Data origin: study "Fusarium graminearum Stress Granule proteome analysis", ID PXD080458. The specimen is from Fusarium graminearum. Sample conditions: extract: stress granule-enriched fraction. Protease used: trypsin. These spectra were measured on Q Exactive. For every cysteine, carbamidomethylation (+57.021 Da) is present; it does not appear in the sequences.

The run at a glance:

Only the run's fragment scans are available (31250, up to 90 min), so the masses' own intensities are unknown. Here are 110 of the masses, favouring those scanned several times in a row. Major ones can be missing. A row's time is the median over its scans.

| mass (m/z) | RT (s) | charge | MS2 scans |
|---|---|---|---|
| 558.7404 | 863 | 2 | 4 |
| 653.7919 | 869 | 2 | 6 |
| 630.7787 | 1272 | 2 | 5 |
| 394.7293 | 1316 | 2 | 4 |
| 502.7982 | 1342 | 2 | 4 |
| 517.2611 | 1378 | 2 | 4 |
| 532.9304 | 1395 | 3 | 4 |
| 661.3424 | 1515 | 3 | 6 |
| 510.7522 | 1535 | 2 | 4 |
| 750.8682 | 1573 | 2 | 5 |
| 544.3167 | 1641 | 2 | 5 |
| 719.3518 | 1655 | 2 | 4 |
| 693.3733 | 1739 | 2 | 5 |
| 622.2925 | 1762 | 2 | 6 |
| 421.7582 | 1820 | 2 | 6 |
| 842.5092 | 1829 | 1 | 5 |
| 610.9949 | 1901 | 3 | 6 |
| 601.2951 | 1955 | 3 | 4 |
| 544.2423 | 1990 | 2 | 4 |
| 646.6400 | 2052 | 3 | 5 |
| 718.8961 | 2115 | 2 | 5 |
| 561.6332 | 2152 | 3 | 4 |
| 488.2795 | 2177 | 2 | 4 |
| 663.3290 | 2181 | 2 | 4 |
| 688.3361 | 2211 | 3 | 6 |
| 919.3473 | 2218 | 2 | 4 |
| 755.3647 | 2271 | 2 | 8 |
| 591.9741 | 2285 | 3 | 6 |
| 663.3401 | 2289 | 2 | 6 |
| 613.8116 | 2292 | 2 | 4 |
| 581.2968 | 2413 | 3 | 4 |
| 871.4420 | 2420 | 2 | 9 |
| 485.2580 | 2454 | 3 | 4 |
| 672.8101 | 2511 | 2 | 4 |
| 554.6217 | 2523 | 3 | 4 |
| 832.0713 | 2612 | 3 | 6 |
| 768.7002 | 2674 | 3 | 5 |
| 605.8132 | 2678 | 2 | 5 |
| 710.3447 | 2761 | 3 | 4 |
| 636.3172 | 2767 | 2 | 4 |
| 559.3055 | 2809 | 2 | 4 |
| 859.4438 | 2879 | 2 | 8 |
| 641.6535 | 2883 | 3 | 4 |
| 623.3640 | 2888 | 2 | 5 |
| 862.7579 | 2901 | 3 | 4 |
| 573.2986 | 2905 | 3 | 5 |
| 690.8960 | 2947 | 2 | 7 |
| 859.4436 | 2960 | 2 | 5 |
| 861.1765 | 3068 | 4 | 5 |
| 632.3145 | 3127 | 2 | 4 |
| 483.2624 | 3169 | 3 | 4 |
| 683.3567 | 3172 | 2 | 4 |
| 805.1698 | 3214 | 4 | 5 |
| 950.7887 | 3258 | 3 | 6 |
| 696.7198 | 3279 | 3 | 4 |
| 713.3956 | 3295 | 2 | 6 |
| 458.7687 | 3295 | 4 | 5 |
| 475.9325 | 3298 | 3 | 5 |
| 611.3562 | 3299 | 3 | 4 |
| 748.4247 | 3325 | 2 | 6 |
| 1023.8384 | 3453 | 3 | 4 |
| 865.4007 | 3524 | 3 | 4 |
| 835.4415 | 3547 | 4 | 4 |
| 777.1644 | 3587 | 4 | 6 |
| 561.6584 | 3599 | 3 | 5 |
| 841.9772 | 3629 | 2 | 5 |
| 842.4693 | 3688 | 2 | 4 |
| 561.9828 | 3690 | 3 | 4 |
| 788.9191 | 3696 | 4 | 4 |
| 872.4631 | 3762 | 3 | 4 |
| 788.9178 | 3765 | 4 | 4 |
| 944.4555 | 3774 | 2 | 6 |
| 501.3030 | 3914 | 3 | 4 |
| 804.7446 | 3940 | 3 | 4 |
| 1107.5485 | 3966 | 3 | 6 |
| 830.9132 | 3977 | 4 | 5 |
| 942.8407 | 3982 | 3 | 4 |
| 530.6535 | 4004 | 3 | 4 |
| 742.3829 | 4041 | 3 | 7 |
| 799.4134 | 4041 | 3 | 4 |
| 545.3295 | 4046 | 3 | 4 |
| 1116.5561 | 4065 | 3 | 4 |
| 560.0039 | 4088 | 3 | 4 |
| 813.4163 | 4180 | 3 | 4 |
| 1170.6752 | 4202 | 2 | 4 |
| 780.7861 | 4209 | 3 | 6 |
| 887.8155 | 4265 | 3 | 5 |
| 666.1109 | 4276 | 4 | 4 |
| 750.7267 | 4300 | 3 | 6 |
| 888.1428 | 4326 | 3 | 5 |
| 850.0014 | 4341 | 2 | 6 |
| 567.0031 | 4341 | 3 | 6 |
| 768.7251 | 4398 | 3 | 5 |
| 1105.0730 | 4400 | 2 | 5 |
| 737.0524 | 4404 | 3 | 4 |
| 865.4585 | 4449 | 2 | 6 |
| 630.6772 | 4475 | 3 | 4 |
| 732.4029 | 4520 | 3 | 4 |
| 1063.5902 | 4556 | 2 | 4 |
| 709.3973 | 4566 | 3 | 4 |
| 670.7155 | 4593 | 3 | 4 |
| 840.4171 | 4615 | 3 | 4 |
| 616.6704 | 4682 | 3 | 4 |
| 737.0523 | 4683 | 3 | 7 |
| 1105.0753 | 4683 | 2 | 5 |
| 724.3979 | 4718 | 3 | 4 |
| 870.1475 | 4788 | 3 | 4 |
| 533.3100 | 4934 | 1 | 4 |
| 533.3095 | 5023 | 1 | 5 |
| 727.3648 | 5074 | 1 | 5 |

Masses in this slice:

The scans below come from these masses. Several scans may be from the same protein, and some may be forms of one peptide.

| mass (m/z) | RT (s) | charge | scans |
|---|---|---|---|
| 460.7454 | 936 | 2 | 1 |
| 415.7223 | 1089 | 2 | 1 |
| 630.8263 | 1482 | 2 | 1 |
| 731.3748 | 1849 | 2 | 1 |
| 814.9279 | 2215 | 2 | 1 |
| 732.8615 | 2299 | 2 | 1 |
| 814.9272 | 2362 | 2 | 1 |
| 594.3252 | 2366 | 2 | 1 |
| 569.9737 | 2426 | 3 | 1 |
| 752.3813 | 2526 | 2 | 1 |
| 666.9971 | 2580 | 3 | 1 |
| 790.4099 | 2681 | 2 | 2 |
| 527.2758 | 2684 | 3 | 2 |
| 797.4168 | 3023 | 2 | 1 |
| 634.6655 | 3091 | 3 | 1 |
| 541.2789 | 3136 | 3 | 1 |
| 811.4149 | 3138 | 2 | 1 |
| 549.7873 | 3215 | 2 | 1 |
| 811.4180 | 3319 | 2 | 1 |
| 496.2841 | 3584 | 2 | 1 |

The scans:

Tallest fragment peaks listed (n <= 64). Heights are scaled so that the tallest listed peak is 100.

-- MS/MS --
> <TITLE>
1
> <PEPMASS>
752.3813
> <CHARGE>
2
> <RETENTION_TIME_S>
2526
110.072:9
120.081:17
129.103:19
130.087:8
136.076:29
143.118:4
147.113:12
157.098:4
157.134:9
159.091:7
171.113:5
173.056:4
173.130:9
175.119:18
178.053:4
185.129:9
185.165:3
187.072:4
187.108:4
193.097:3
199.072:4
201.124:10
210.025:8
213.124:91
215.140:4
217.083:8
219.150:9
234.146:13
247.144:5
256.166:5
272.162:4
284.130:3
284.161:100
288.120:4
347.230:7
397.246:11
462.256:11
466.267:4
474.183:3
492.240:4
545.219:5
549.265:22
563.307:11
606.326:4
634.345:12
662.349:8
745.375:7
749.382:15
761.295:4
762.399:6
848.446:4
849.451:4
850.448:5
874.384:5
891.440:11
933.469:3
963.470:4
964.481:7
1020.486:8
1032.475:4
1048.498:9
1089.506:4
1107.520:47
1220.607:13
Fragment assignments: y1 at 147.113; y2 at 234.146; y3 at 347.230; y4 at 462.256; y5 at 563.307; y6 at 634.345; y7 at 762.399; y8 at 891.440; y9 at 1020.486; y10 at 1107.520; y11 at 1220.607; b2 at 213.124; b3 at 284.161; b4 at 397.246; y1-H2O at 129.103; y1-NH3 at 130.087; y7-NH3 at 745.375; y10-H2O at 1089.506; b5-H2O at 466.267; a2 at 185.129; a3 at 256.166; int(VA-CO) at 143.118; int(VA) at 171.113; int(IS-CO) at 173.130; int(SE-H2O) at 199.072; int(IS) at 201.124; int(SE) at 217.083; int(AIS) at 272.162; int(ATD) at 288.120; int(SEEQ) at 474.183
Match: [Acetyl]-AVAISEEQATDLSK (99%)
From: Methyltransferase type 11 domain-containing protein (FUG_LOCUS296855, A0A2H3H1R4, Gibberella zeae)

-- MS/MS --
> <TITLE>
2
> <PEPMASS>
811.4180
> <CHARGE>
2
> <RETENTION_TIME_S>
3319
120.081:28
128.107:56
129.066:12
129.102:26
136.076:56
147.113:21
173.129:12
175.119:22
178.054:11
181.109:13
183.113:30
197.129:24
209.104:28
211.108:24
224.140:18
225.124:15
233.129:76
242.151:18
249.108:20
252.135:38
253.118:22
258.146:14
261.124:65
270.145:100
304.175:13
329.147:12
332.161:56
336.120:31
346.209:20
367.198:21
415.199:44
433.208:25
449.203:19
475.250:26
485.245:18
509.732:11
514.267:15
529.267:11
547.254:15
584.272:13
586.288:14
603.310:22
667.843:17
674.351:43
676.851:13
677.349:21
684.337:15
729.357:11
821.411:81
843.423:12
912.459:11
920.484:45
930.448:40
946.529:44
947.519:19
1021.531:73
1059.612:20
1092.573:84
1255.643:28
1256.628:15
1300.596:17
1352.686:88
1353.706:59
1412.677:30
Fragment assignments: y1 at 147.113; y3 at 346.209; y4 at 475.250; y5 at 603.310; y6 at 674.351; y7 at 821.411; y8 at 920.484; y9 at 1021.531; y10 at 1092.573; y11 at 1255.643; y12 at 1352.686; y12^2 at 676.851; b2 at 270.145; b3 at 367.198; y1-H2O at 129.102; y2-NH3 at 258.146; y5-NH3 at 586.288; y12-H2O^2 at 667.843; b2-H2O at 252.135; b2-NH3 at 253.118; b5-NH3 at 584.272; b6-H2O at 684.337; a1 at 128.107; a2 at 242.151; int(PY-CO) at 233.129; int(PY) at 261.124; int(AQE) at 329.147; int(PYA) at 332.161; int(PYAT) at 433.208; imm. F at 120.081; imm. Y at 136.076; y12^2+i at 677.349
Match: [Acetyl]-LNPYATVFAQEAQK (60%)
From: Large ribosomal subunit protein uL4 C-terminal domain-containing protein (MDCFG202_LOCUS206396, A0A9N8NJJ1, Gibberella zeae), if the peptide is right

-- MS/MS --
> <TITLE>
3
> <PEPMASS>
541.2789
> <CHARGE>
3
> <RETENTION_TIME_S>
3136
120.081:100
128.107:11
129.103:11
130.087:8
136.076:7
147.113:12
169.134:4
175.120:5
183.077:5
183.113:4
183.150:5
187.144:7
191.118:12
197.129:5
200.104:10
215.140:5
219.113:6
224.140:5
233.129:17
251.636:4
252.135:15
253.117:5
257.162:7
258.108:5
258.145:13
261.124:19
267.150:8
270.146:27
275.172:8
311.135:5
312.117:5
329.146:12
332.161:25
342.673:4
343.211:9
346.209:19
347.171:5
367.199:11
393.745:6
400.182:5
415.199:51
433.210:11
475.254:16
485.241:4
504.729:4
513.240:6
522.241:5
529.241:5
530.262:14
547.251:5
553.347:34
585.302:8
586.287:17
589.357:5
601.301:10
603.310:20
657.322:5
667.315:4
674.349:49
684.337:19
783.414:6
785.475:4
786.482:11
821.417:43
Fragment assignments: y1 at 147.113; y2 at 275.172; y3 at 346.209; y4 at 475.254; y5 at 603.310; y6 at 674.349; y7 at 821.417; b2 at 270.146; b3 at 367.199; b4 at 530.262; b5 at 601.301; y1-H2O at 129.103; y1-NH3 at 130.087; y2-H2O at 257.162; y2-NH3 at 258.145; y5-H2O at 585.302; y5-NH3 at 586.287; y6-NH3 at 657.322; b2-H2O at 252.135; b2-NH3 at 253.117; b4-NH3 at 513.240; b6-H2O at 684.337; a1 at 128.107; int(FA-CO) at 191.118; int(AQ) at 200.104; int(FA) at 219.113; int(PY-CO) at 233.129; int(QE) at 258.108; int(PY) at 261.124; int(AQE-H2O) at 311.135; int(AQE) at 329.146; int(PYA) at 332.161; int(FAQ) at 347.171; int(AQEA) at 400.182; int(PYAT) at 433.210; imm. F at 120.081; imm. Y at 136.076
Match: [Acetyl]-LNPYATVFAQEAQK (85%)
From: Large ribosomal subunit protein uL4 C-terminal domain-containing protein (MDCFG202_LOCUS206396, A0A9N8NJJ1, Gibberella zeae)

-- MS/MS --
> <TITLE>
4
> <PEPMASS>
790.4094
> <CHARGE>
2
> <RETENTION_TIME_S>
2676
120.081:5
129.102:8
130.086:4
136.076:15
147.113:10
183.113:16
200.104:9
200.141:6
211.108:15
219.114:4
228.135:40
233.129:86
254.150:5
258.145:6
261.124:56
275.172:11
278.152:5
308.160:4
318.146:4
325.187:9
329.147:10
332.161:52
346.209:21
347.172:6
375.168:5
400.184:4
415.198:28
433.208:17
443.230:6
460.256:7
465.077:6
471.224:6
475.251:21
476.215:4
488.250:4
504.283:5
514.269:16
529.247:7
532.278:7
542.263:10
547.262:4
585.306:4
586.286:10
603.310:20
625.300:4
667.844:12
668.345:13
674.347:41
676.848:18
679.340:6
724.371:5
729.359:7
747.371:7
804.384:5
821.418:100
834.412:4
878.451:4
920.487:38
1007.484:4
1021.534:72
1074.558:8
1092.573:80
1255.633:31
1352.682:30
Against scan 3, this peptide measures about 42.01 Da lighter. Shared peaks include scan 3's y1, y2, y3, y4, y5, y6 and y7. Moved by the same mass: scan 3's b2 to 228.135, b3 to 325.187, b4 to 488.250.
Fragment assignments: y1 at 147.113; y2 at 275.172; y3 at 346.209; y4 at 475.251; y5 at 603.310; y6 at 674.347; y7 at 821.418; y8 at 920.487; y9 at 1021.534; y10 at 1092.573; y11 at 1255.633; y12 at 1352.682; y12^2 at 676.848; b2 at 228.135; b3 at 325.187; b4 at 488.250; y1-H2O at 129.102; y1-NH3 at 130.086; y2-NH3 at 258.145; y5-H2O at 585.306; y5-NH3 at 586.286; y7-NH3 at 804.384; y10-H2O at 1074.558; y12-H2O^2 at 667.844; b2-NH3 at 211.108; b3-NH3 at 308.160; b4-NH3 at 471.224; b5-NH3 at 542.263; a2 at 200.141; a4 at 460.256; int(AQ) at 200.104; int(FA) at 219.114; int(PY-CO) at 233.129; int(PY) at 261.124; int(AQE) at 329.147; int(PYA) at 332.161; int(FAQ) at 347.172; int(NPY) at 375.168; int(AQEA) at 400.184; int(PYAT) at 433.208; int(FAQE) at 476.215; int(PYATV) at 532.278; imm. F at 120.081; imm. Y at 136.076; y12-H2O^2+i at 668.345
Match: LNPYATVFAQEAQK (99%)
From: Large ribosomal subunit protein uL4 C-terminal domain-containing protein (MDCFG202_LOCUS206396, A0A9N8NJJ1, Gibberella zeae)

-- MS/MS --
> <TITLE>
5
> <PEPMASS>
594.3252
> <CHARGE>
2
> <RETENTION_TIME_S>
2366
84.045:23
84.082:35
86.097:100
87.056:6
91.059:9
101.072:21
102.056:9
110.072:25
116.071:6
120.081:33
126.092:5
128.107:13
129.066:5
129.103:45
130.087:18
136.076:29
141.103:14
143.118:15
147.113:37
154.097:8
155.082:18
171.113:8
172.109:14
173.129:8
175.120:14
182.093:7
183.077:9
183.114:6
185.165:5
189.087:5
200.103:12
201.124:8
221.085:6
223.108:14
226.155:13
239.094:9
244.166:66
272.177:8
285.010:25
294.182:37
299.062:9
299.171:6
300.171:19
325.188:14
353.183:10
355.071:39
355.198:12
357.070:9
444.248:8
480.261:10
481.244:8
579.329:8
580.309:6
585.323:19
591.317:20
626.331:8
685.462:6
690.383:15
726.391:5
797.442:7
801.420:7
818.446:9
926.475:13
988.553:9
Fragment assignments: y1 at 147.113; y2 at 244.166; y4 at 444.248; y5 at 591.317; y6 at 690.383; y7 at 818.446; y9 at 988.553; b2 at 200.103; y1-H2O at 129.103; y1-NH3 at 130.087; y2-H2O at 226.155; y3-H2O at 355.198; y7-NH3 at 801.420; b2-H2O at 182.093; b2-NH3 at 183.077; b4-NH3 at 353.183; b5-H2O at 480.261; b5-NH3 at 481.244; b6-H2O at 579.329; b6-NH3 at 580.309; b7-H2O at 726.391; b9-H2O at 926.475; a1 at 101.072; a2 at 172.109; p-H2O^2 at 585.323; int(AG) at 129.066; int(GL-CO) at 143.118; int(GL) at 171.113; int(GLQ) at 299.171; imm. E-H2O at 84.045; imm. K-NH3 at 84.082; imm. L/I at 86.097; imm. E at 102.056; imm. F at 120.081
Match: QAGLQVFAEPK (99%)
From: Methyltransferase type 11 domain-containing protein (FUG_LOCUS296855, A0A2H3H1R4, Gibberella zeae)

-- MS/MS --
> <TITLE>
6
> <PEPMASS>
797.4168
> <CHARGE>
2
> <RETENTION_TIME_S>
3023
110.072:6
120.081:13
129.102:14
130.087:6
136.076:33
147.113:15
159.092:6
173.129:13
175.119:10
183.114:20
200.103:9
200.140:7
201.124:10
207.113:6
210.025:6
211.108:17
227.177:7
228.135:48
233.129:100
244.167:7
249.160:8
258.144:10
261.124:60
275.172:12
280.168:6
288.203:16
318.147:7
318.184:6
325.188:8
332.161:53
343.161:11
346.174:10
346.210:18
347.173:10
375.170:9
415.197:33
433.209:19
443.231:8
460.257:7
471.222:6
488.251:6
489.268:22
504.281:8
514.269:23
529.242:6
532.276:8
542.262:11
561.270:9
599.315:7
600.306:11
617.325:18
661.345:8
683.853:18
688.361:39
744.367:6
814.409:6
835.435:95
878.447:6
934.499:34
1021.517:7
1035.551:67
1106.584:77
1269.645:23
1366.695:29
Against scan 4, the neutral mass is about 14.01 Da heavier. Shared peaks include scan 4's b2, b3, b4, y1, y2 and y3. Shifted by that mass: that scan's y4 to 489.268, y5 to 617.325, y6 to 688.361, y7 to 835.435, y8 to 934.499.
Fragment assignments: y1 at 147.113; y2 at 275.172; y3 at 346.210; y4 at 489.268; y5 at 617.325; y6 at 688.361; y7 at 835.435; y8 at 934.499; y9 at 1035.551; y10 at 1106.584; y11 at 1269.645; y12 at 1366.695; y12^2 at 683.853; b2 at 228.135; b3 at 325.188; b4 at 488.251; y1-H2O at 129.102; y1-NH3 at 130.087; y2-NH3 at 258.144; y5-H2O at 599.315; y5-NH3 at 600.306; b2-NH3 at 211.108; b4-NH3 at 471.222; b5-NH3 at 542.262; a2 at 200.140; a4 at 460.257; int(TV-CO) at 173.129; int(TV-H2O) at 183.114; int(AQ) at 200.103; int(TV) at 201.124; int(PY-CO) at 233.129; int(PY) at 261.124; int(VFA) at 318.184; int(PYA) at 332.161; int(AQE[Methyl]) at 343.161; int(FAQ) at 347.173; int(PYAT) at 433.209; int(PYATV) at 532.276; imm. F at 120.081; imm. Y at 136.076
Match: LNPYATVFAQE[Methyl]AQK (90%)
From: Large ribosomal subunit protein uL4 C-terminal domain-containing protein (MDCFG202_LOCUS206396, A0A9N8NJJ1, Gibberella zeae)

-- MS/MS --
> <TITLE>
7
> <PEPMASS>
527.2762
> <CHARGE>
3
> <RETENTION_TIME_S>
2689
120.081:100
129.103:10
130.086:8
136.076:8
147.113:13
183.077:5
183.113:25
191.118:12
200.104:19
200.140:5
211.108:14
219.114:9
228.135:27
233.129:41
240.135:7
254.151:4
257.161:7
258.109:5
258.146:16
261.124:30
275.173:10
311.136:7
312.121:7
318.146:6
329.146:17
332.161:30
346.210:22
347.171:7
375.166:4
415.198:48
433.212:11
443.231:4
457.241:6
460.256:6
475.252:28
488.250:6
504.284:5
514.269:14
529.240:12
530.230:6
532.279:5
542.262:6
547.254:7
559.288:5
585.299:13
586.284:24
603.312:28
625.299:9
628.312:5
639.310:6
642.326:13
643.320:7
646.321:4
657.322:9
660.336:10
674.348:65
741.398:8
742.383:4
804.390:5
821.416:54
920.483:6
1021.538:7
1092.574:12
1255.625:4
The same neutral mass as scan 4, at another charge and at about the same time. Shared peaks include that scan's y4, y5, y6, y7, y8, y9, y10 and y11.
Fragment assignments: y1 at 147.113; y2 at 275.173; y3 at 346.210; y4 at 475.252; y5 at 603.312; y6 at 674.348; y7 at 821.416; y8 at 920.483; y9 at 1021.538; y10 at 1092.574; y11 at 1255.625; y11^2 at 628.312; b2 at 228.135; b4 at 488.250; b5 at 559.288; b6 at 660.336; y1-H2O at 129.103; y1-NH3 at 130.086; y2-H2O at 257.161; y2-NH3 at 258.146; y4-H2O at 457.241; y5-H2O at 585.299; y5-NH3 at 586.284; y6-NH3 at 657.322; y7-NH3 at 804.390; b2-NH3 at 211.108; b5-NH3 at 542.262; b6-H2O at 642.326; b6-NH3 at 643.320; b7-H2O at 741.398; b7-NH3 at 742.383; a2 at 200.140; a4 at 460.256; int(FA-CO) at 191.118; int(AQ) at 200.104; int(FA) at 219.114; int(PY-CO) at 233.129; int(QE) at 258.109; int(PY) at 261.124; int(AQE-H2O) at 311.136; int(AQE) at 329.146; int(PYA) at 332.161; int(FAQ) at 347.171; int(NPY) at 375.166; int(PYAT) at 433.212; int(PYATV) at 532.279; imm. F at 120.081; imm. Y at 136.076
Match: LNPYATVFAQEAQK (99%)
From: Large ribosomal subunit protein uL4 C-terminal domain-containing protein (MDCFG202_LOCUS206396, A0A9N8NJJ1, Gibberella zeae)

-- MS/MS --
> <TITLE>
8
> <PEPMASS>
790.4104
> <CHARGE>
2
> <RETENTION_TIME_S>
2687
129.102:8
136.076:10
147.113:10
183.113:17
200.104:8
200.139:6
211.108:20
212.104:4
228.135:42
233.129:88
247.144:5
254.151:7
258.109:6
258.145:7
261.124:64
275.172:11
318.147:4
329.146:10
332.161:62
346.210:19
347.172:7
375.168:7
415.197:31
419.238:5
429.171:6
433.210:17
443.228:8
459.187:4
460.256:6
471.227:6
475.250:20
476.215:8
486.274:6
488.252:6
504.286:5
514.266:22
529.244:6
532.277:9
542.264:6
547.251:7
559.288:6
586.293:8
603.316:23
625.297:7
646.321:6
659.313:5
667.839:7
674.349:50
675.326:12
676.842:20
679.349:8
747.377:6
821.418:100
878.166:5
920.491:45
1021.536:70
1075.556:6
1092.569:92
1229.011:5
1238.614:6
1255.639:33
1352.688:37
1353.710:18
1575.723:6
Same neutral mass as scan 7, in a different charge state and at about the same time. Shared peaks include scan 7's y4, y5, y6, y7, y8, y9, y10 and y11.
Fragment assignments: y1 at 147.113; y2 at 275.172; y3 at 346.210; y4 at 475.250; y5 at 603.316; y6 at 674.349; y7 at 821.418; y8 at 920.491; y9 at 1021.536; y10 at 1092.569; y11 at 1255.639; y12 at 1352.688; y12^2 at 676.842; b2 at 228.135; b4 at 488.252; b5 at 559.288; y1-H2O at 129.102; y2-NH3 at 258.145; y5-NH3 at 586.293; y10-NH3 at 1075.556; y11-NH3 at 1238.614; y12-H2O^2 at 667.839; b2-NH3 at 211.108; b4-NH3 at 471.227; b5-NH3 at 542.264; a2 at 200.139; a4 at 460.256; int(AQ) at 200.104; int(NP) at 212.104; int(PY-CO) at 233.129; int(VF) at 247.144; int(QE) at 258.109; int(PY) at 261.124; int(AQE) at 329.146; int(PYA) at 332.161; int(FAQ) at 347.172; int(NPY) at 375.168; int(PYAT) at 433.210; int(FAQE) at 476.215; int(PYATV) at 532.277; int(PYATVF) at 679.349; imm. Y at 136.076
Match: LNPYATVFAQEAQK (99%)
From: Large ribosomal subunit protein uL4 C-terminal domain-containing protein (MDCFG202_LOCUS206396, A0A9N8NJJ1, Gibberella zeae)

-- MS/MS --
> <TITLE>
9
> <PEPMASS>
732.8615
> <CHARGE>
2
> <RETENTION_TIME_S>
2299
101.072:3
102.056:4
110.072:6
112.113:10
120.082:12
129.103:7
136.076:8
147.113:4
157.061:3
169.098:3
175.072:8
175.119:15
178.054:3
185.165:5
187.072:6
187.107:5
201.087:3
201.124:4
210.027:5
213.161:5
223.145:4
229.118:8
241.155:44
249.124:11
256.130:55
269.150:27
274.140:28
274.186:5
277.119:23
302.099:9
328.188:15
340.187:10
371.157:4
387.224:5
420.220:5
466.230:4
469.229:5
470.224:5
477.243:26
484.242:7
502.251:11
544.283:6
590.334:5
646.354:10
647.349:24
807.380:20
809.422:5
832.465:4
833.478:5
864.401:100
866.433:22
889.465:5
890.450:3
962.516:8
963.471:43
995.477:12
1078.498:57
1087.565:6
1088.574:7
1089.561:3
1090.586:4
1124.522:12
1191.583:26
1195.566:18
Fragment assignments: y1 at 175.119; y4 at 420.220; y5 at 477.243; y7 at 647.349; y8 at 807.380; y9 at 864.401; y10 at 963.471; y11 at 1078.498; y12 at 1191.583; b2 at 175.072; b3 at 274.140; b4 at 387.224; b5 at 502.251; b2-H2O at 157.061; b3-H2O at 256.130; b5-H2O at 484.242; int(SV-H2O) at 169.098; int(VL-CO) at 185.165; int(SV) at 187.107; int(LD-CO) at 201.124; int(VL) at 213.161; int(LD) at 229.118; int(VLD) at 328.188
Match: SSVLDVGCGIGGTSR (99%)
From: Methyltransferase type 11 domain-containing protein (FUG_LOCUS296855, A0A2H3H1R4, Gibberella zeae)

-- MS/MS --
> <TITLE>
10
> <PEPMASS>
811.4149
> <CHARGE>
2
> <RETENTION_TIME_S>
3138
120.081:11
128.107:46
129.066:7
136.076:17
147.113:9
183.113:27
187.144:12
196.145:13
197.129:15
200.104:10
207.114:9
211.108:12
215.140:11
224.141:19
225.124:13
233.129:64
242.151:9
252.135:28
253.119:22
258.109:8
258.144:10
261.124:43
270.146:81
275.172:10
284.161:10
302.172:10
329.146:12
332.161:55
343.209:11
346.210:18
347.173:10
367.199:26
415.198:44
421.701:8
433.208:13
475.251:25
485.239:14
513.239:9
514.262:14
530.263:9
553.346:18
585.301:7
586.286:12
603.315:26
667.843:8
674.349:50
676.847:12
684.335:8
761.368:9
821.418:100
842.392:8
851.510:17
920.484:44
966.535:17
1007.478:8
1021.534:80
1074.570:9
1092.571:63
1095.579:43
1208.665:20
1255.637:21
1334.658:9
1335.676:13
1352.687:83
The same neutral mass as scan 3, at another charge and at about the same time. Recurring here: that scan's b4, y1, y2, y3, y4, y5, y6 and y7.
Fragment assignments: y1 at 147.113; y2 at 275.172; y3 at 346.210; y4 at 475.251; y5 at 603.315; y6 at 674.349; y7 at 821.418; y8 at 920.484; y9 at 1021.534; y10 at 1092.571; y11 at 1255.637; y12 at 1352.687; y12^2 at 676.847; b2 at 270.146; b3 at 367.199; b4 at 530.263; y2-NH3 at 258.144; y5-H2O at 585.301; y5-NH3 at 586.286; y10-H2O at 1074.570; y12-H2O^2 at 667.843; b2-H2O at 252.135; b2-NH3 at 253.119; b4-NH3 at 513.239; b6-H2O at 684.335; a1 at 128.107; a2 at 242.151; int(AQ) at 200.104; int(PY-CO) at 233.129; int(QE) at 258.109; int(PY) at 261.124; int(AQE) at 329.146; int(PYA) at 332.161; int(FAQ) at 347.173; int(PYAT) at 433.208; imm. F at 120.081; imm. Y at 136.076
Match: [Acetyl]-LNPYATVFAQEAQK (60%)
From: Large ribosomal subunit protein uL4 C-terminal domain-containing protein (MDCFG202_LOCUS206396, A0A9N8NJJ1, Gibberella zeae), if the peptide is right

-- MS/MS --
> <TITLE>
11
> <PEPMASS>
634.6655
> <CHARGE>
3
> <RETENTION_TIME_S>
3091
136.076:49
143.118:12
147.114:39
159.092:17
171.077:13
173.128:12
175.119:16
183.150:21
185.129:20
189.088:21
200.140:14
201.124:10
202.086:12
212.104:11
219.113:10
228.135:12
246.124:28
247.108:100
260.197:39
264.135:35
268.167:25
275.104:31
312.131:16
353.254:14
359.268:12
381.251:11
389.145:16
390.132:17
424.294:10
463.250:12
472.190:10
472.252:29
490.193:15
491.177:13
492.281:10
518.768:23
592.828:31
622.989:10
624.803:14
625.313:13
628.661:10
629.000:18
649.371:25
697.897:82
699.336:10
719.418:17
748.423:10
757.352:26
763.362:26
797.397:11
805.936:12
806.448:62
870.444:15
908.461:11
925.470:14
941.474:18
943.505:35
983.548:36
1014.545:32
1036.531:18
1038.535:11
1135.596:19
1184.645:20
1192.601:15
Fragment assignments: y1 at 147.114; y2 at 260.197; y3 at 359.268; y6 at 719.418; y7 at 806.448; y8 at 943.505; y8^2 at 472.252; y9 at 1014.545; y11 at 1184.645; y11^2 at 592.828; y12^2 at 649.371; y13^2 at 697.897; y14^2 at 748.423; y15^2 at 805.936; y8-H2O^2 at 463.250; b2-NH3 at 275.104; b3-H2O at 389.145; b3-NH3 at 390.132; b4-H2O at 490.193; b4-NH3 at 491.177; b7-H2O at 757.352; b8-H2O at 870.444; b9-H2O at 941.474; b13-H2O^2 at 699.336; b14-H2O^2 at 763.362; a2 at 264.135; p-H2O^3 at 628.661; p-NH3^3 at 629.000; int(ST-H2O) at 171.077; int(LA) at 185.129; int(ST) at 189.088; int(QV-CO) at 200.140; int(QV) at 228.135; int(PLG) at 268.167; int(PLGL) at 381.251; imm. Y at 136.076
Match: QYDTPLGLAHSTMQVLK (99%)
From: Methyltransferase type 11 domain-containing protein (FUG_LOCUS296855, A0A2H3H1R4, Gibberella zeae)

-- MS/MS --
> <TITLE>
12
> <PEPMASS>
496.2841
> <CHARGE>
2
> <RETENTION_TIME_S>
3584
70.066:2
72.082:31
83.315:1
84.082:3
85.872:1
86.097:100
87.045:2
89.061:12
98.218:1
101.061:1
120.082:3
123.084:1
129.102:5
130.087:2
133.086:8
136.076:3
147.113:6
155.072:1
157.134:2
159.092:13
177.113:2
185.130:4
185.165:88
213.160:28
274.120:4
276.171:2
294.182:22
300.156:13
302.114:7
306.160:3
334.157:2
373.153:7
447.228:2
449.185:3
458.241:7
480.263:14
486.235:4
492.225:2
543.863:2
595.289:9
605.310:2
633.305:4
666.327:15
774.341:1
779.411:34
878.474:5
Fragment assignments: y1 at 147.113; y2 at 294.182; y3 at 480.263; y4 at 595.289; y5 at 666.327; y6 at 779.411; y7 at 878.474; b2 at 213.160; y1-H2O at 129.102; y1-NH3 at 130.087; y2-H2O at 276.171; a2 at 185.165; int(LA-CO) at 157.134; int(LA) at 185.130; int(DW-CO) at 274.120; int(LAD) at 300.156; int(DW) at 302.114; int(WF-CO) at 306.160; int(WF) at 334.157; int(ADW) at 373.153; int(DWF) at 449.185; int(LADW) at 486.235; imm. V at 72.082; imm. K-NH3 at 84.082; imm. L/I at 86.097; imm. F at 120.082; imm. W at 159.092
Match: LVLADWFK (99%)
From: Methyltransferase type 11 domain-containing protein (FUG_LOCUS296855, A0A2H3H1R4, Gibberella zeae)

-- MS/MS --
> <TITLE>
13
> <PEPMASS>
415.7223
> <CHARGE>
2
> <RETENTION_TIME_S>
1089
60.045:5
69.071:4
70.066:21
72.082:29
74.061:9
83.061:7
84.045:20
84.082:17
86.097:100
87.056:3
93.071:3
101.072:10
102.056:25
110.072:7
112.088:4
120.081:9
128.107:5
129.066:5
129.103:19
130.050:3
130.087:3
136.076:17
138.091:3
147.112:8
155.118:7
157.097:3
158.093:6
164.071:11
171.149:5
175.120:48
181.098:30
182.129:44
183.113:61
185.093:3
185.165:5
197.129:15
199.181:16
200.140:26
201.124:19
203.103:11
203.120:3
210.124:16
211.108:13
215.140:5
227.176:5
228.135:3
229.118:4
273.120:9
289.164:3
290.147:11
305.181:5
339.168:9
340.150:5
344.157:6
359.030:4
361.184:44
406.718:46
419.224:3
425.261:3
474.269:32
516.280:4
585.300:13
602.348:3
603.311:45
Fragment assignments: y1 at 175.120; y2 at 290.147; y3 at 361.184; y4 at 474.269; y5 at 603.311; b2 at 228.135; y1-NH3 at 158.093; y2-NH3 at 273.120; y3-NH3 at 344.157; y5-H2O at 585.300; b2-H2O at 210.124; b2-NH3 at 211.108; b3-H2O at 339.168; b3-NH3 at 340.150; a1 at 101.072; a2 at 200.140; p-H2O^2 at 406.718; int(VE-CO) at 201.124; int(VE) at 229.118; imm. V at 72.082; imm. E-H2O at 84.045; imm. L/I at 86.097; imm. E at 102.056; imm. R-NH3 at 112.088
Match: QVEIADR (99%)
From: Methyltransferase type 11 domain-containing protein (FUG_LOCUS296855, A0A2H3H1R4, Gibberella zeae)

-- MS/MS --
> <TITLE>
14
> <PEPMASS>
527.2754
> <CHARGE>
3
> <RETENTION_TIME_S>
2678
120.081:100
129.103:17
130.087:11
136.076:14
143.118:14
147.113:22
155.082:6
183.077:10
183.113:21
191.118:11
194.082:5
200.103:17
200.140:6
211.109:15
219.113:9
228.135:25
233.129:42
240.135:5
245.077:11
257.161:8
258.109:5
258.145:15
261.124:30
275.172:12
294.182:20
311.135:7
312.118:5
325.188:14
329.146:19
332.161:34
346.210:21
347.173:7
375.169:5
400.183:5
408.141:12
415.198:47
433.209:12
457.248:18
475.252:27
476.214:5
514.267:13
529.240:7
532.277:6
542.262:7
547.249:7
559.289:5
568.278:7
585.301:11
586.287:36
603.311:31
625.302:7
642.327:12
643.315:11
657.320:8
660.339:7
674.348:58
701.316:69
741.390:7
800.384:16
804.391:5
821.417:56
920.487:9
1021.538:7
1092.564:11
Same neutral mass as scan 4, at another charge and at about the same time. Recurring here: that scan's y3, y4, y5, y6, y7, y8, y9 and y10.
Fragment assignments: y1 at 147.113; y2 at 275.172; y3 at 346.210; y4 at 475.252; y5 at 603.311; y6 at 674.348; y7 at 821.417; y8 at 920.487; y9 at 1021.538; y10 at 1092.564; b2 at 228.135; b3 at 325.188; b5 at 559.289; b6 at 660.339; y1-H2O at 129.103; y1-NH3 at 130.087; y2-H2O at 257.161; y2-NH3 at 258.145; y5-H2O at 585.301; y5-NH3 at 586.287; y6-NH3 at 657.320; y7-NH3 at 804.391; b2-NH3 at 211.109; b5-NH3 at 542.262; b6-H2O at 642.327; b6-NH3 at 643.315; b7-H2O at 741.390; a2 at 200.140; int(FA-CO) at 191.118; int(AQ) at 200.103; int(FA) at 219.113; int(PY-CO) at 233.129; int(QE) at 258.109; int(PY) at 261.124; int(AQE-H2O) at 311.135; int(AQE) at 329.146; int(PYA) at 332.161; int(FAQ) at 347.173; int(NPY) at 375.169; int(AQEA) at 400.183; int(PYAT) at 433.209; int(FAQE) at 476.214; int(PYATV) at 532.277; imm. F at 120.081; imm. Y at 136.076
Match: LNPYATVFAQEAQK (99%)
From: Large ribosomal subunit protein uL4 C-terminal domain-containing protein (MDCFG202_LOCUS206396, A0A9N8NJJ1, Gibberella zeae)

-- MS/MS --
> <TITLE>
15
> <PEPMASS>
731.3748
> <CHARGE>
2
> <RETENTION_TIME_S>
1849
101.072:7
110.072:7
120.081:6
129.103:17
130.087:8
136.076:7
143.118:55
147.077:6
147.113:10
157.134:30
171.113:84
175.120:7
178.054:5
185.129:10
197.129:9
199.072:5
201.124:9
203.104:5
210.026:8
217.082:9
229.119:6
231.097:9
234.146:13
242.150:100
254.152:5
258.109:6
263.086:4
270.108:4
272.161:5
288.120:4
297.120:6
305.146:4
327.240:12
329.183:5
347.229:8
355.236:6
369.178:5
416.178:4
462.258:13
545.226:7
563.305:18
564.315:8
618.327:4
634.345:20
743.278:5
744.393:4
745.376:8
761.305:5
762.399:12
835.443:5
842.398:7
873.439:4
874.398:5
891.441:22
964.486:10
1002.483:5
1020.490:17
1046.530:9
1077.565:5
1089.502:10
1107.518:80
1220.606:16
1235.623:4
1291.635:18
Against scan 1, this peptide measures about 42.01 Da lighter. Shared peaks include scan 1's y4, y5, y6, y7, y8, y9, y10 and y11. Shifted by that mass: scan 1's b2 to 171.113, b3 to 242.150, b4 to 355.236.
Fragment assignments: y1 at 147.113; y2 at 234.146; y3 at 347.229; y4 at 462.258; y5 at 563.305; y6 at 634.345; y7 at 762.399; y8 at 891.441; y9 at 1020.490; y10 at 1107.518; y11 at 1220.606; y12 at 1291.635; b2 at 171.113; b3 at 242.150; b4 at 355.236; y1-H2O at 129.103; y1-NH3 at 130.087; y7-H2O at 744.393; y7-NH3 at 745.376; y8-H2O at 873.439; y9-H2O at 1002.483; y10-H2O at 1089.502; a2 at 143.118; a4 at 327.240; int(AI-CO) at 157.134; int(AI) at 185.129; int(SE-H2O) at 199.072; int(IS) at 201.124; int(SE) at 217.082; int(DL) at 229.119; int(AIS-H2O) at 254.152; int(EQ) at 258.109; int(ATD-H2O) at 270.108; int(AIS) at 272.161; int(ATD) at 288.120; int(QATD) at 416.178; imm. Q at 101.072
Match: AVAISEEQATDLSK (99%)
From: Methyltransferase type 11 domain-containing protein (FUG_LOCUS296855, A0A2H3H1R4, Gibberella zeae)

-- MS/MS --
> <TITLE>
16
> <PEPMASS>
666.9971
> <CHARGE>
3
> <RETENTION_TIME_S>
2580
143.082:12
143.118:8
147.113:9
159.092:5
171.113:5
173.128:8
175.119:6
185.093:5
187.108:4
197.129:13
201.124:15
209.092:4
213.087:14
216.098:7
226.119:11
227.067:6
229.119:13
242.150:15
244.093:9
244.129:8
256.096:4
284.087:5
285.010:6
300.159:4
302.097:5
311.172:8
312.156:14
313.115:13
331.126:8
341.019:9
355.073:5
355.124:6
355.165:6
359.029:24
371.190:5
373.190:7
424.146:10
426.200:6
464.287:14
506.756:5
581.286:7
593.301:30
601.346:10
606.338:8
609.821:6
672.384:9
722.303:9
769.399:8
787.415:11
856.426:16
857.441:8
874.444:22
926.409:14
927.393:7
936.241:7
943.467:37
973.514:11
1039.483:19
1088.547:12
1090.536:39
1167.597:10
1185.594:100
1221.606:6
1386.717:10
Fragment assignments: y1 at 147.113; y4 at 464.287; y5 at 601.346; y6 at 672.384; y7 at 787.415; y8 at 874.444; y9 at 973.514; y10 at 1088.547; y11 at 1185.594; y11^2 at 593.301; b2 at 143.082; b3 at 242.150; b4 at 371.190; y7-H2O at 769.399; y8-H2O at 856.426; int(GAS) at 216.098; int(DGA) at 244.093; int(EDG-H2O) at 284.087; int(AVE) at 300.159; int(EDG) at 302.097; int(PDV) at 312.156; int(DGAS) at 331.126
Match: AAVEDGASLPDVSDAHGFIK (99%)
From: Methyltransferase type 11 domain-containing protein (FUG_LOCUS296855, A0A2H3H1R4, Gibberella zeae)

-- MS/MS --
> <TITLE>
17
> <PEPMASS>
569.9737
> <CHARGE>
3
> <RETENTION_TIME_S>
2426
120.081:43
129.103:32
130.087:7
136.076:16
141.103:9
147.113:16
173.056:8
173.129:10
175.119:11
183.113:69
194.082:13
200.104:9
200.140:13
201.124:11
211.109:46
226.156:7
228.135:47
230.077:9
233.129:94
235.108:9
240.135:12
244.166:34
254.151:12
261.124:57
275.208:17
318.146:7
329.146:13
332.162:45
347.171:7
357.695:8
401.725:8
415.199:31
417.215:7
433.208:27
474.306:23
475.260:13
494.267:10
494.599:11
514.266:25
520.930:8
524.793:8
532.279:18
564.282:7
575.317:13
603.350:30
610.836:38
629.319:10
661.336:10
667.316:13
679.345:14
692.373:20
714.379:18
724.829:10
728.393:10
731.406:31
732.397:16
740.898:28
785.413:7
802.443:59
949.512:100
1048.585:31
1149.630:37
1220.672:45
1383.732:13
Relative to scan 7, the neutral mass is about 128.09 Da heavier. Shared peaks include scan 7's b2 and y1. Moved by the same mass: scan 7's y3 to 474.306 (y4 here), y4 to 603.350 (y5 here), y5 to 731.406 (y6 here), y6 to 802.443 (y7 here), y7 to 949.512 (y8 here).
Fragment assignments: y1 at 147.113; y2 at 275.208; y4 at 474.306; y5 at 603.350; y6 at 731.406; y7 at 802.443; y7^2 at 401.725; y8 at 949.512; y8^2 at 475.260; y9 at 1048.585; y9^2 at 524.793; y10 at 1149.630; y10^2 at 575.317; y11 at 1220.672; y11^2 at 610.836; y12 at 1383.732; y12^2 at 692.373; y13^2 at 740.898; y13^3 at 494.267; y14^3 at 532.279; b2 at 228.135; y1-H2O at 129.103; y1-NH3 at 130.087; y6-NH3 at 714.379; y6-NH3^2 at 357.695; y7-NH3 at 785.413; b2-NH3 at 211.109; a2 at 200.140; int(TV-CO) at 173.129; int(TV-H2O) at 183.113; int(AQ) at 200.104; int(TV) at 201.124; int(PY-CO) at 233.129; int(YA) at 235.108; int(PY) at 261.124; int(AQE) at 329.146; int(PYA) at 332.162; int(FAQ) at 347.171; int(PYAT) at 433.208; int(PYATVF) at 679.345; imm. F at 120.081; imm. Y at 136.076; y13^3+i at 494.599
Match: LNPYATVFAQEAQKK (99%)
From: Large ribosomal subunit protein uL4 C-terminal domain-containing protein (MDCFG202_LOCUS206396, A0A9N8NJJ1, Gibberella zeae)

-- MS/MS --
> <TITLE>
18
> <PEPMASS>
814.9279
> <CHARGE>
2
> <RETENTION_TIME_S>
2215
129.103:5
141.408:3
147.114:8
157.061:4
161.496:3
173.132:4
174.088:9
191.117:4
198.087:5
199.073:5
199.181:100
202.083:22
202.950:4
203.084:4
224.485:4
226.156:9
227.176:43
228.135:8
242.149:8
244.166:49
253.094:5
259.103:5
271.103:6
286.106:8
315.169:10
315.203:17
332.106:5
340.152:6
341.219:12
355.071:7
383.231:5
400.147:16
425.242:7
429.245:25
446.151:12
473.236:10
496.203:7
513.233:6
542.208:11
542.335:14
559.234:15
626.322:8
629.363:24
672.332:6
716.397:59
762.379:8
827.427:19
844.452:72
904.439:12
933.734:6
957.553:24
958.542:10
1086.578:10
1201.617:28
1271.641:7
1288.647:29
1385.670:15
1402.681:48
Fragment assignments: y1 at 147.114; y2 at 244.166; y3 at 315.203; y4 at 429.245; y5 at 542.335; y6 at 629.363; y7 at 716.397; y8 at 844.452; y9 at 957.553; y10 at 1086.578; y11 at 1201.617; y12 at 1288.647; y13 at 1402.681; b2 at 227.176; b3 at 341.219; b6 at 672.332; b13 at 1385.670; y1-H2O at 129.103; y2-H2O at 226.156; y8-NH3 at 827.427; a2 at 199.181; int(NS-CO) at 174.088; int(NS) at 202.083; int(IN) at 228.135; int(IQ) at 242.149; int(INS) at 315.169; int(NSS[Formyl]E) at 446.151; int(NS)+i at 203.084
Match: LINSS[Formyl]EIQSSINAPK (85%)
From: Large ribosomal subunit protein uL4 C-terminal domain-containing protein (MDCFG202_LOCUS206396, A0A9N8NJJ1, Gibberella zeae)

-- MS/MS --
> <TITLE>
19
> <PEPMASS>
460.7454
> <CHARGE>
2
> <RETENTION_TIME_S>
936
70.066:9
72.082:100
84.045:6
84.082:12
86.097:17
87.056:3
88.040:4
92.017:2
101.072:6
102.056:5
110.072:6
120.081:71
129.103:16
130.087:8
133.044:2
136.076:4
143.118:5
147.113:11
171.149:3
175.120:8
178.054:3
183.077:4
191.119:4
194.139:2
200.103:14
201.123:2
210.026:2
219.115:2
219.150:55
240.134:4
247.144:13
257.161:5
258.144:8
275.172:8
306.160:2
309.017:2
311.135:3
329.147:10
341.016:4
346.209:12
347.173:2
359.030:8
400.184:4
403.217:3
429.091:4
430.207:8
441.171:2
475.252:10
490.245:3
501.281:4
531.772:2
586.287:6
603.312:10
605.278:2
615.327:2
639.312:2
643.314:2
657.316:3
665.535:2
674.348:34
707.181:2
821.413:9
Against scan 4, this peptide measures about 659.33 Da lighter. The peaks in common include scan 4's y1, y2, y3, y4, y5, y6 and y7.
Fragment assignments: y1 at 147.113; y2 at 275.172; y3 at 346.209; y4 at 475.252; y5 at 603.312; y6 at 674.348; y7 at 821.413; b2 at 247.144; y1-H2O at 129.103; y1-NH3 at 130.087; y2-H2O at 257.161; y2-NH3 at 258.144; y5-NH3 at 586.287; y6-NH3 at 657.316; a2 at 219.150; int(FA-CO) at 191.119; int(AQ) at 200.103; int(FA) at 219.115; int(AQE-H2O) at 311.135; int(AQE) at 329.147; int(FAQ) at 347.173; int(AQEA) at 400.184; imm. V at 72.082; imm. E-H2O at 84.045; imm. K-NH3 at 84.082; imm. Q at 101.072; imm. E at 102.056; imm. F at 120.081
Match: VFAQEAQK (99%)
From: Large ribosomal subunit protein uL4 C-terminal domain-containing protein (MDCFG202_LOCUS206396, A0A9N8NJJ1, Gibberella zeae)

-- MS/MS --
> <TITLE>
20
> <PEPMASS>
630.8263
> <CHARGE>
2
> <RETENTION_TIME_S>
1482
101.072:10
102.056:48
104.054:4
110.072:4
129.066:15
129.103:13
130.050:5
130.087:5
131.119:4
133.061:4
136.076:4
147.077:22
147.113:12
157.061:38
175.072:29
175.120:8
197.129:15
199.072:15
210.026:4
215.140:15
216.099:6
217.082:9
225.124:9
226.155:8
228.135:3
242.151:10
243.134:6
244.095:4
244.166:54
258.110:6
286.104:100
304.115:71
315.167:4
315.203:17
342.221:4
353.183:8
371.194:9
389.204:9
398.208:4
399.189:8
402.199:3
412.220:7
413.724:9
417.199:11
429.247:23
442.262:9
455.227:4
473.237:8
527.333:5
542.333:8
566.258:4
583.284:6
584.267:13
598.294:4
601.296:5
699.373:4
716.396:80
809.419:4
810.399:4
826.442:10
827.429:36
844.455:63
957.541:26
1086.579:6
Against scan 18, the neutral mass is about 368.20 Da lighter. Recurring here: scan 18's y2, y3, y4, y5, y7, y8, y9 and y10.
Fragment assignments: y1 at 147.113; y2 at 244.166; y3 at 315.203; y4 at 429.247; y5 at 542.333; y7 at 716.396; y8 at 844.455; y9 at 957.541; y10 at 1086.579; b2 at 175.072; b3 at 304.115; b4 at 417.199; y1-H2O at 129.103; y1-NH3 at 130.087; y2-H2O at 226.155; y4-NH3 at 412.220; y7-NH3 at 699.373; y8-H2O at 826.442; y8-NH3 at 827.429; y8-H2O^2 at 413.724; b2-H2O at 157.061; b3-H2O at 286.104; b4-H2O at 399.189; a2 at 147.077; a4 at 389.204; int(SE-H2O) at 199.072; int(EI-CO) at 215.140; int(QS) at 216.099; int(SE) at 217.082; int(EI-H2O) at 225.124; int(IN) at 228.135; int(IQ) at 242.151; int(EI) at 243.134; int(SIN) at 315.167; int(EIQ-H2O) at 353.183; int(EIQ) at 371.194; int(SSIN) at 402.199; imm. Q at 101.072; imm. E at 102.056
Match: SSEIQSSINAPK (99%)
From: Large ribosomal subunit protein uL4 C-terminal domain-containing protein (MDCFG202_LOCUS206396, A0A9N8NJJ1, Gibberella zeae)

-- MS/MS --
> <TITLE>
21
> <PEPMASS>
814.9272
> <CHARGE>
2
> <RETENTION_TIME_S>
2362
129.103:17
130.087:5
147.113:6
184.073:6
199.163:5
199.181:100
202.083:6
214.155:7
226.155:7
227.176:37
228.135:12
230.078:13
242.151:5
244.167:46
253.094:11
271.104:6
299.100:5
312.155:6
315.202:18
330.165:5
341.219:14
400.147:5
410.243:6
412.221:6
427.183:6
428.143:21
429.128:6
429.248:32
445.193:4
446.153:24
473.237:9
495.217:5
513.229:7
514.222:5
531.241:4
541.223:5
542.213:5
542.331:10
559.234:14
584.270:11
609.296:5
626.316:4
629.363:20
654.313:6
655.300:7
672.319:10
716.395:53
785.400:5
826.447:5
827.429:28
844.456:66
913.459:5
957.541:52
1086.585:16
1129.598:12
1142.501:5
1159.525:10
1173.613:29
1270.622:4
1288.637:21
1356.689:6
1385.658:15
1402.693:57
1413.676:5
Same precursor as scan 18, but 2 min later. A modification may sit on another residue here, which would move the fragments between the two sites. The peaks in common include that scan's y5, y6, y7, y8, y9, y10, y12 and y13.
Fragment assignments: y1 at 147.113; y2 at 244.167; y3 at 315.202; y4 at 429.248; y5 at 542.331; y6 at 629.363; y7 at 716.395; y8 at 844.456; y9 at 957.541; y10 at 1086.585; y11 at 1173.613; y12 at 1288.637; y13 at 1402.693; b2 at 227.176; b3 at 341.219; b6 at 672.319; b7 at 785.400; b8 at 913.459; y1-H2O at 129.103; y1-NH3 at 130.087; y2-H2O at 226.155; y4-NH3 at 412.221; y8-H2O at 826.447; y8-NH3 at 827.429; y12-H2O at 1270.622; y13-NH3 at 1385.658; b6-H2O at 654.313; b6-NH3 at 655.300; a2 at 199.181; int(NS[Formyl]-CO) at 202.083; int(IQ-CO) at 214.155; int(IN) at 228.135; int(NS[Formyl]) at 230.078; int(IQ) at 242.151; int(SEI-H2O) at 312.155; int(SEI) at 330.165; int(S[Formyl]SEI) at 445.193; int(NS[Formyl]SE) at 446.153
Match: LINS[Formyl]SEIQSSINAPK (85%); LINSS[Formyl]EIQSSINAPK (5%)
From: Large ribosomal subunit protein uL4 C-terminal domain-containing protein (MDCFG202_LOCUS206396, A0A9N8NJJ1, Gibberella zeae)

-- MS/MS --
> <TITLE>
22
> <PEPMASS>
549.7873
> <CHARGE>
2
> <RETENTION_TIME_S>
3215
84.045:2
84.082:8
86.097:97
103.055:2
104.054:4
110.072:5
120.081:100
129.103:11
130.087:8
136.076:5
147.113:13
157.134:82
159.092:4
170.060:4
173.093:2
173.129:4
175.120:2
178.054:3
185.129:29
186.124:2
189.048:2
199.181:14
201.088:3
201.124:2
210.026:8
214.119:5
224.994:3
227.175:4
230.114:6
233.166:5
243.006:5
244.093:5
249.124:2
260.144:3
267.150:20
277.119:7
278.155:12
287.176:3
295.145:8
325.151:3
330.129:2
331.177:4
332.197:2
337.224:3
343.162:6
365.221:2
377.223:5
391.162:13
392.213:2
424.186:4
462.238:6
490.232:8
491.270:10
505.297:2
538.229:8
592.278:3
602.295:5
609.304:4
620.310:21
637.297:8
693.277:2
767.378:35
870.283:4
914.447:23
Fragment assignments: y1 at 147.113; y2 at 278.155; y3 at 377.223; y4 at 491.270; y5 at 620.310; y6 at 767.378; y7 at 914.447; b2 at 185.129; b3 at 332.197; y1-H2O at 129.103; y1-NH3 at 130.087; y2-H2O at 260.144; y5-H2O at 602.295; a2 at 157.134; int(NV-CO) at 186.124; int(NV) at 214.119; int(EN) at 244.093; int(FE-CO) at 249.124; int(FF-CO) at 267.150; int(FE) at 277.119; int(FF) at 295.145; int(ENV-H2O) at 325.151; int(ENV) at 343.162; int(FEN) at 391.162; int(FFE) at 424.186; int(FENV) at 490.232; int(FFEN) at 538.229; imm. E-H2O at 84.045; imm. K-NH3 at 84.082; imm. L/I at 86.097; imm. M at 104.054; imm. F at 120.081
Match: ALFFENVMK (99%)
From: Methyltransferase type 11 domain-containing protein (FUG_LOCUS296855, A0A2H3H1R4, Gibberella zeae)

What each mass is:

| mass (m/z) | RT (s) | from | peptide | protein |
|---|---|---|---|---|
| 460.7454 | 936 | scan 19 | VFAQEAQK | Large ribosomal subunit protein uL4 C-terminal domain-containing protein (A0A9N8NJJ1) |
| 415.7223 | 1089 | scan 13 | QVEIADR | Methyltransferase type 11 domain-containing protein (A0A2H3H1R4) |
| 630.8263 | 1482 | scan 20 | SSEIQSSINAPK | Large ribosomal subunit protein uL4 C-terminal domain-containing protein (A0A9N8NJJ1) |
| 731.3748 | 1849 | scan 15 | AVAISEEQATDLSK | Methyltransferase type 11 domain-containing protein (A0A2H3H1R4) |
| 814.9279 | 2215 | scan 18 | LINSS[Formyl]EIQSSINAPK | Large ribosomal subunit protein uL4 C-terminal domain-containing protein (A0A9N8NJJ1) |
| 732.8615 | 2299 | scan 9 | SSVLDVGCGIGGTSR | Methyltransferase type 11 domain-containing protein (A0A2H3H1R4) |
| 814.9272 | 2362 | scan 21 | LINS[Formyl]SEIQSSINAPK (site uncertain) | Large ribosomal subunit protein uL4 C-terminal domain-containing protein (A0A9N8NJJ1) |
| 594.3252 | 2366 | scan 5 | QAGLQVFAEPK | Methyltransferase type 11 domain-containing protein (A0A2H3H1R4) |
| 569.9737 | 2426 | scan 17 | LNPYATVFAQEAQKK | Large ribosomal subunit protein uL4 C-terminal domain-containing protein (A0A9N8NJJ1) |
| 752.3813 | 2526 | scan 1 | [Acetyl]-AVAISEEQATDLSK | Methyltransferase type 11 domain-containing protein (A0A2H3H1R4) |
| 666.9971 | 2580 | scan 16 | AAVEDGASLPDVSDAHGFIK | Methyltransferase type 11 domain-containing protein (A0A2H3H1R4) |
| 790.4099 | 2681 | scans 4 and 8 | LNPYATVFAQEAQK | Large ribosomal subunit protein uL4 C-terminal domain-containing protein (A0A9N8NJJ1) |
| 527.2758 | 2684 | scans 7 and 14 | LNPYATVFAQEAQK | Large ribosomal subunit protein uL4 C-terminal domain-containing protein (A0A9N8NJJ1) |
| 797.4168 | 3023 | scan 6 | LNPYATVFAQE[Methyl]AQK | Large ribosomal subunit protein uL4 C-terminal domain-containing protein (A0A9N8NJJ1) |
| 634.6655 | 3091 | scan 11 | QYDTPLGLAHSTMQVLK | Methyltransferase type 11 domain-containing protein (A0A2H3H1R4) |
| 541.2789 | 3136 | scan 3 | [Acetyl]-LNPYATVFAQEAQK | Large ribosomal subunit protein uL4 C-terminal domain-containing protein (A0A9N8NJJ1) |
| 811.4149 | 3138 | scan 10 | [Acetyl]-LNPYATVFAQEAQK (uncertain) | Large ribosomal subunit protein uL4 C-terminal domain-containing protein (A0A9N8NJJ1), if the peptide is right |
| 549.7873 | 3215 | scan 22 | ALFFENVMK | Methyltransferase type 11 domain-containing protein (A0A2H3H1R4) |
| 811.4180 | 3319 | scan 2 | [Acetyl]-LNPYATVFAQEAQK (uncertain) | Large ribosomal subunit protein uL4 C-terminal domain-containing protein (A0A9N8NJJ1), if the peptide is right |
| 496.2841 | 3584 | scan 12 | LVLADWFK | Methyltransferase type 11 domain-containing protein (A0A2H3H1R4) |

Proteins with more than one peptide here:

- Scans 1, 5, 9, 11, 12, 13, 15, 16 and 22: 8 peptides of Methyltransferase type 11 domain-containing protein (FUG_LOCUS296855, A0A2H3H1R4, Gibberella zeae). These scans cover residues 2-32, 91-105, 124-130, 134-153, 196-204, 212-219 and 256-266 of its 330 residues.
- Scans 3, 4, 6, 7, 8, 14, 17, 18, 19, 20 and 21: 5 peptides of Large ribosomal subunit protein uL4 C-terminal domain-containing protein (MDCFG202_LOCUS206396, A0A9N8NJJ1, Gibberella zeae). These scans cover residues 1379-1393 and 1418-1432 of its 1434 residues. Scans 2 and 10 may belong here too.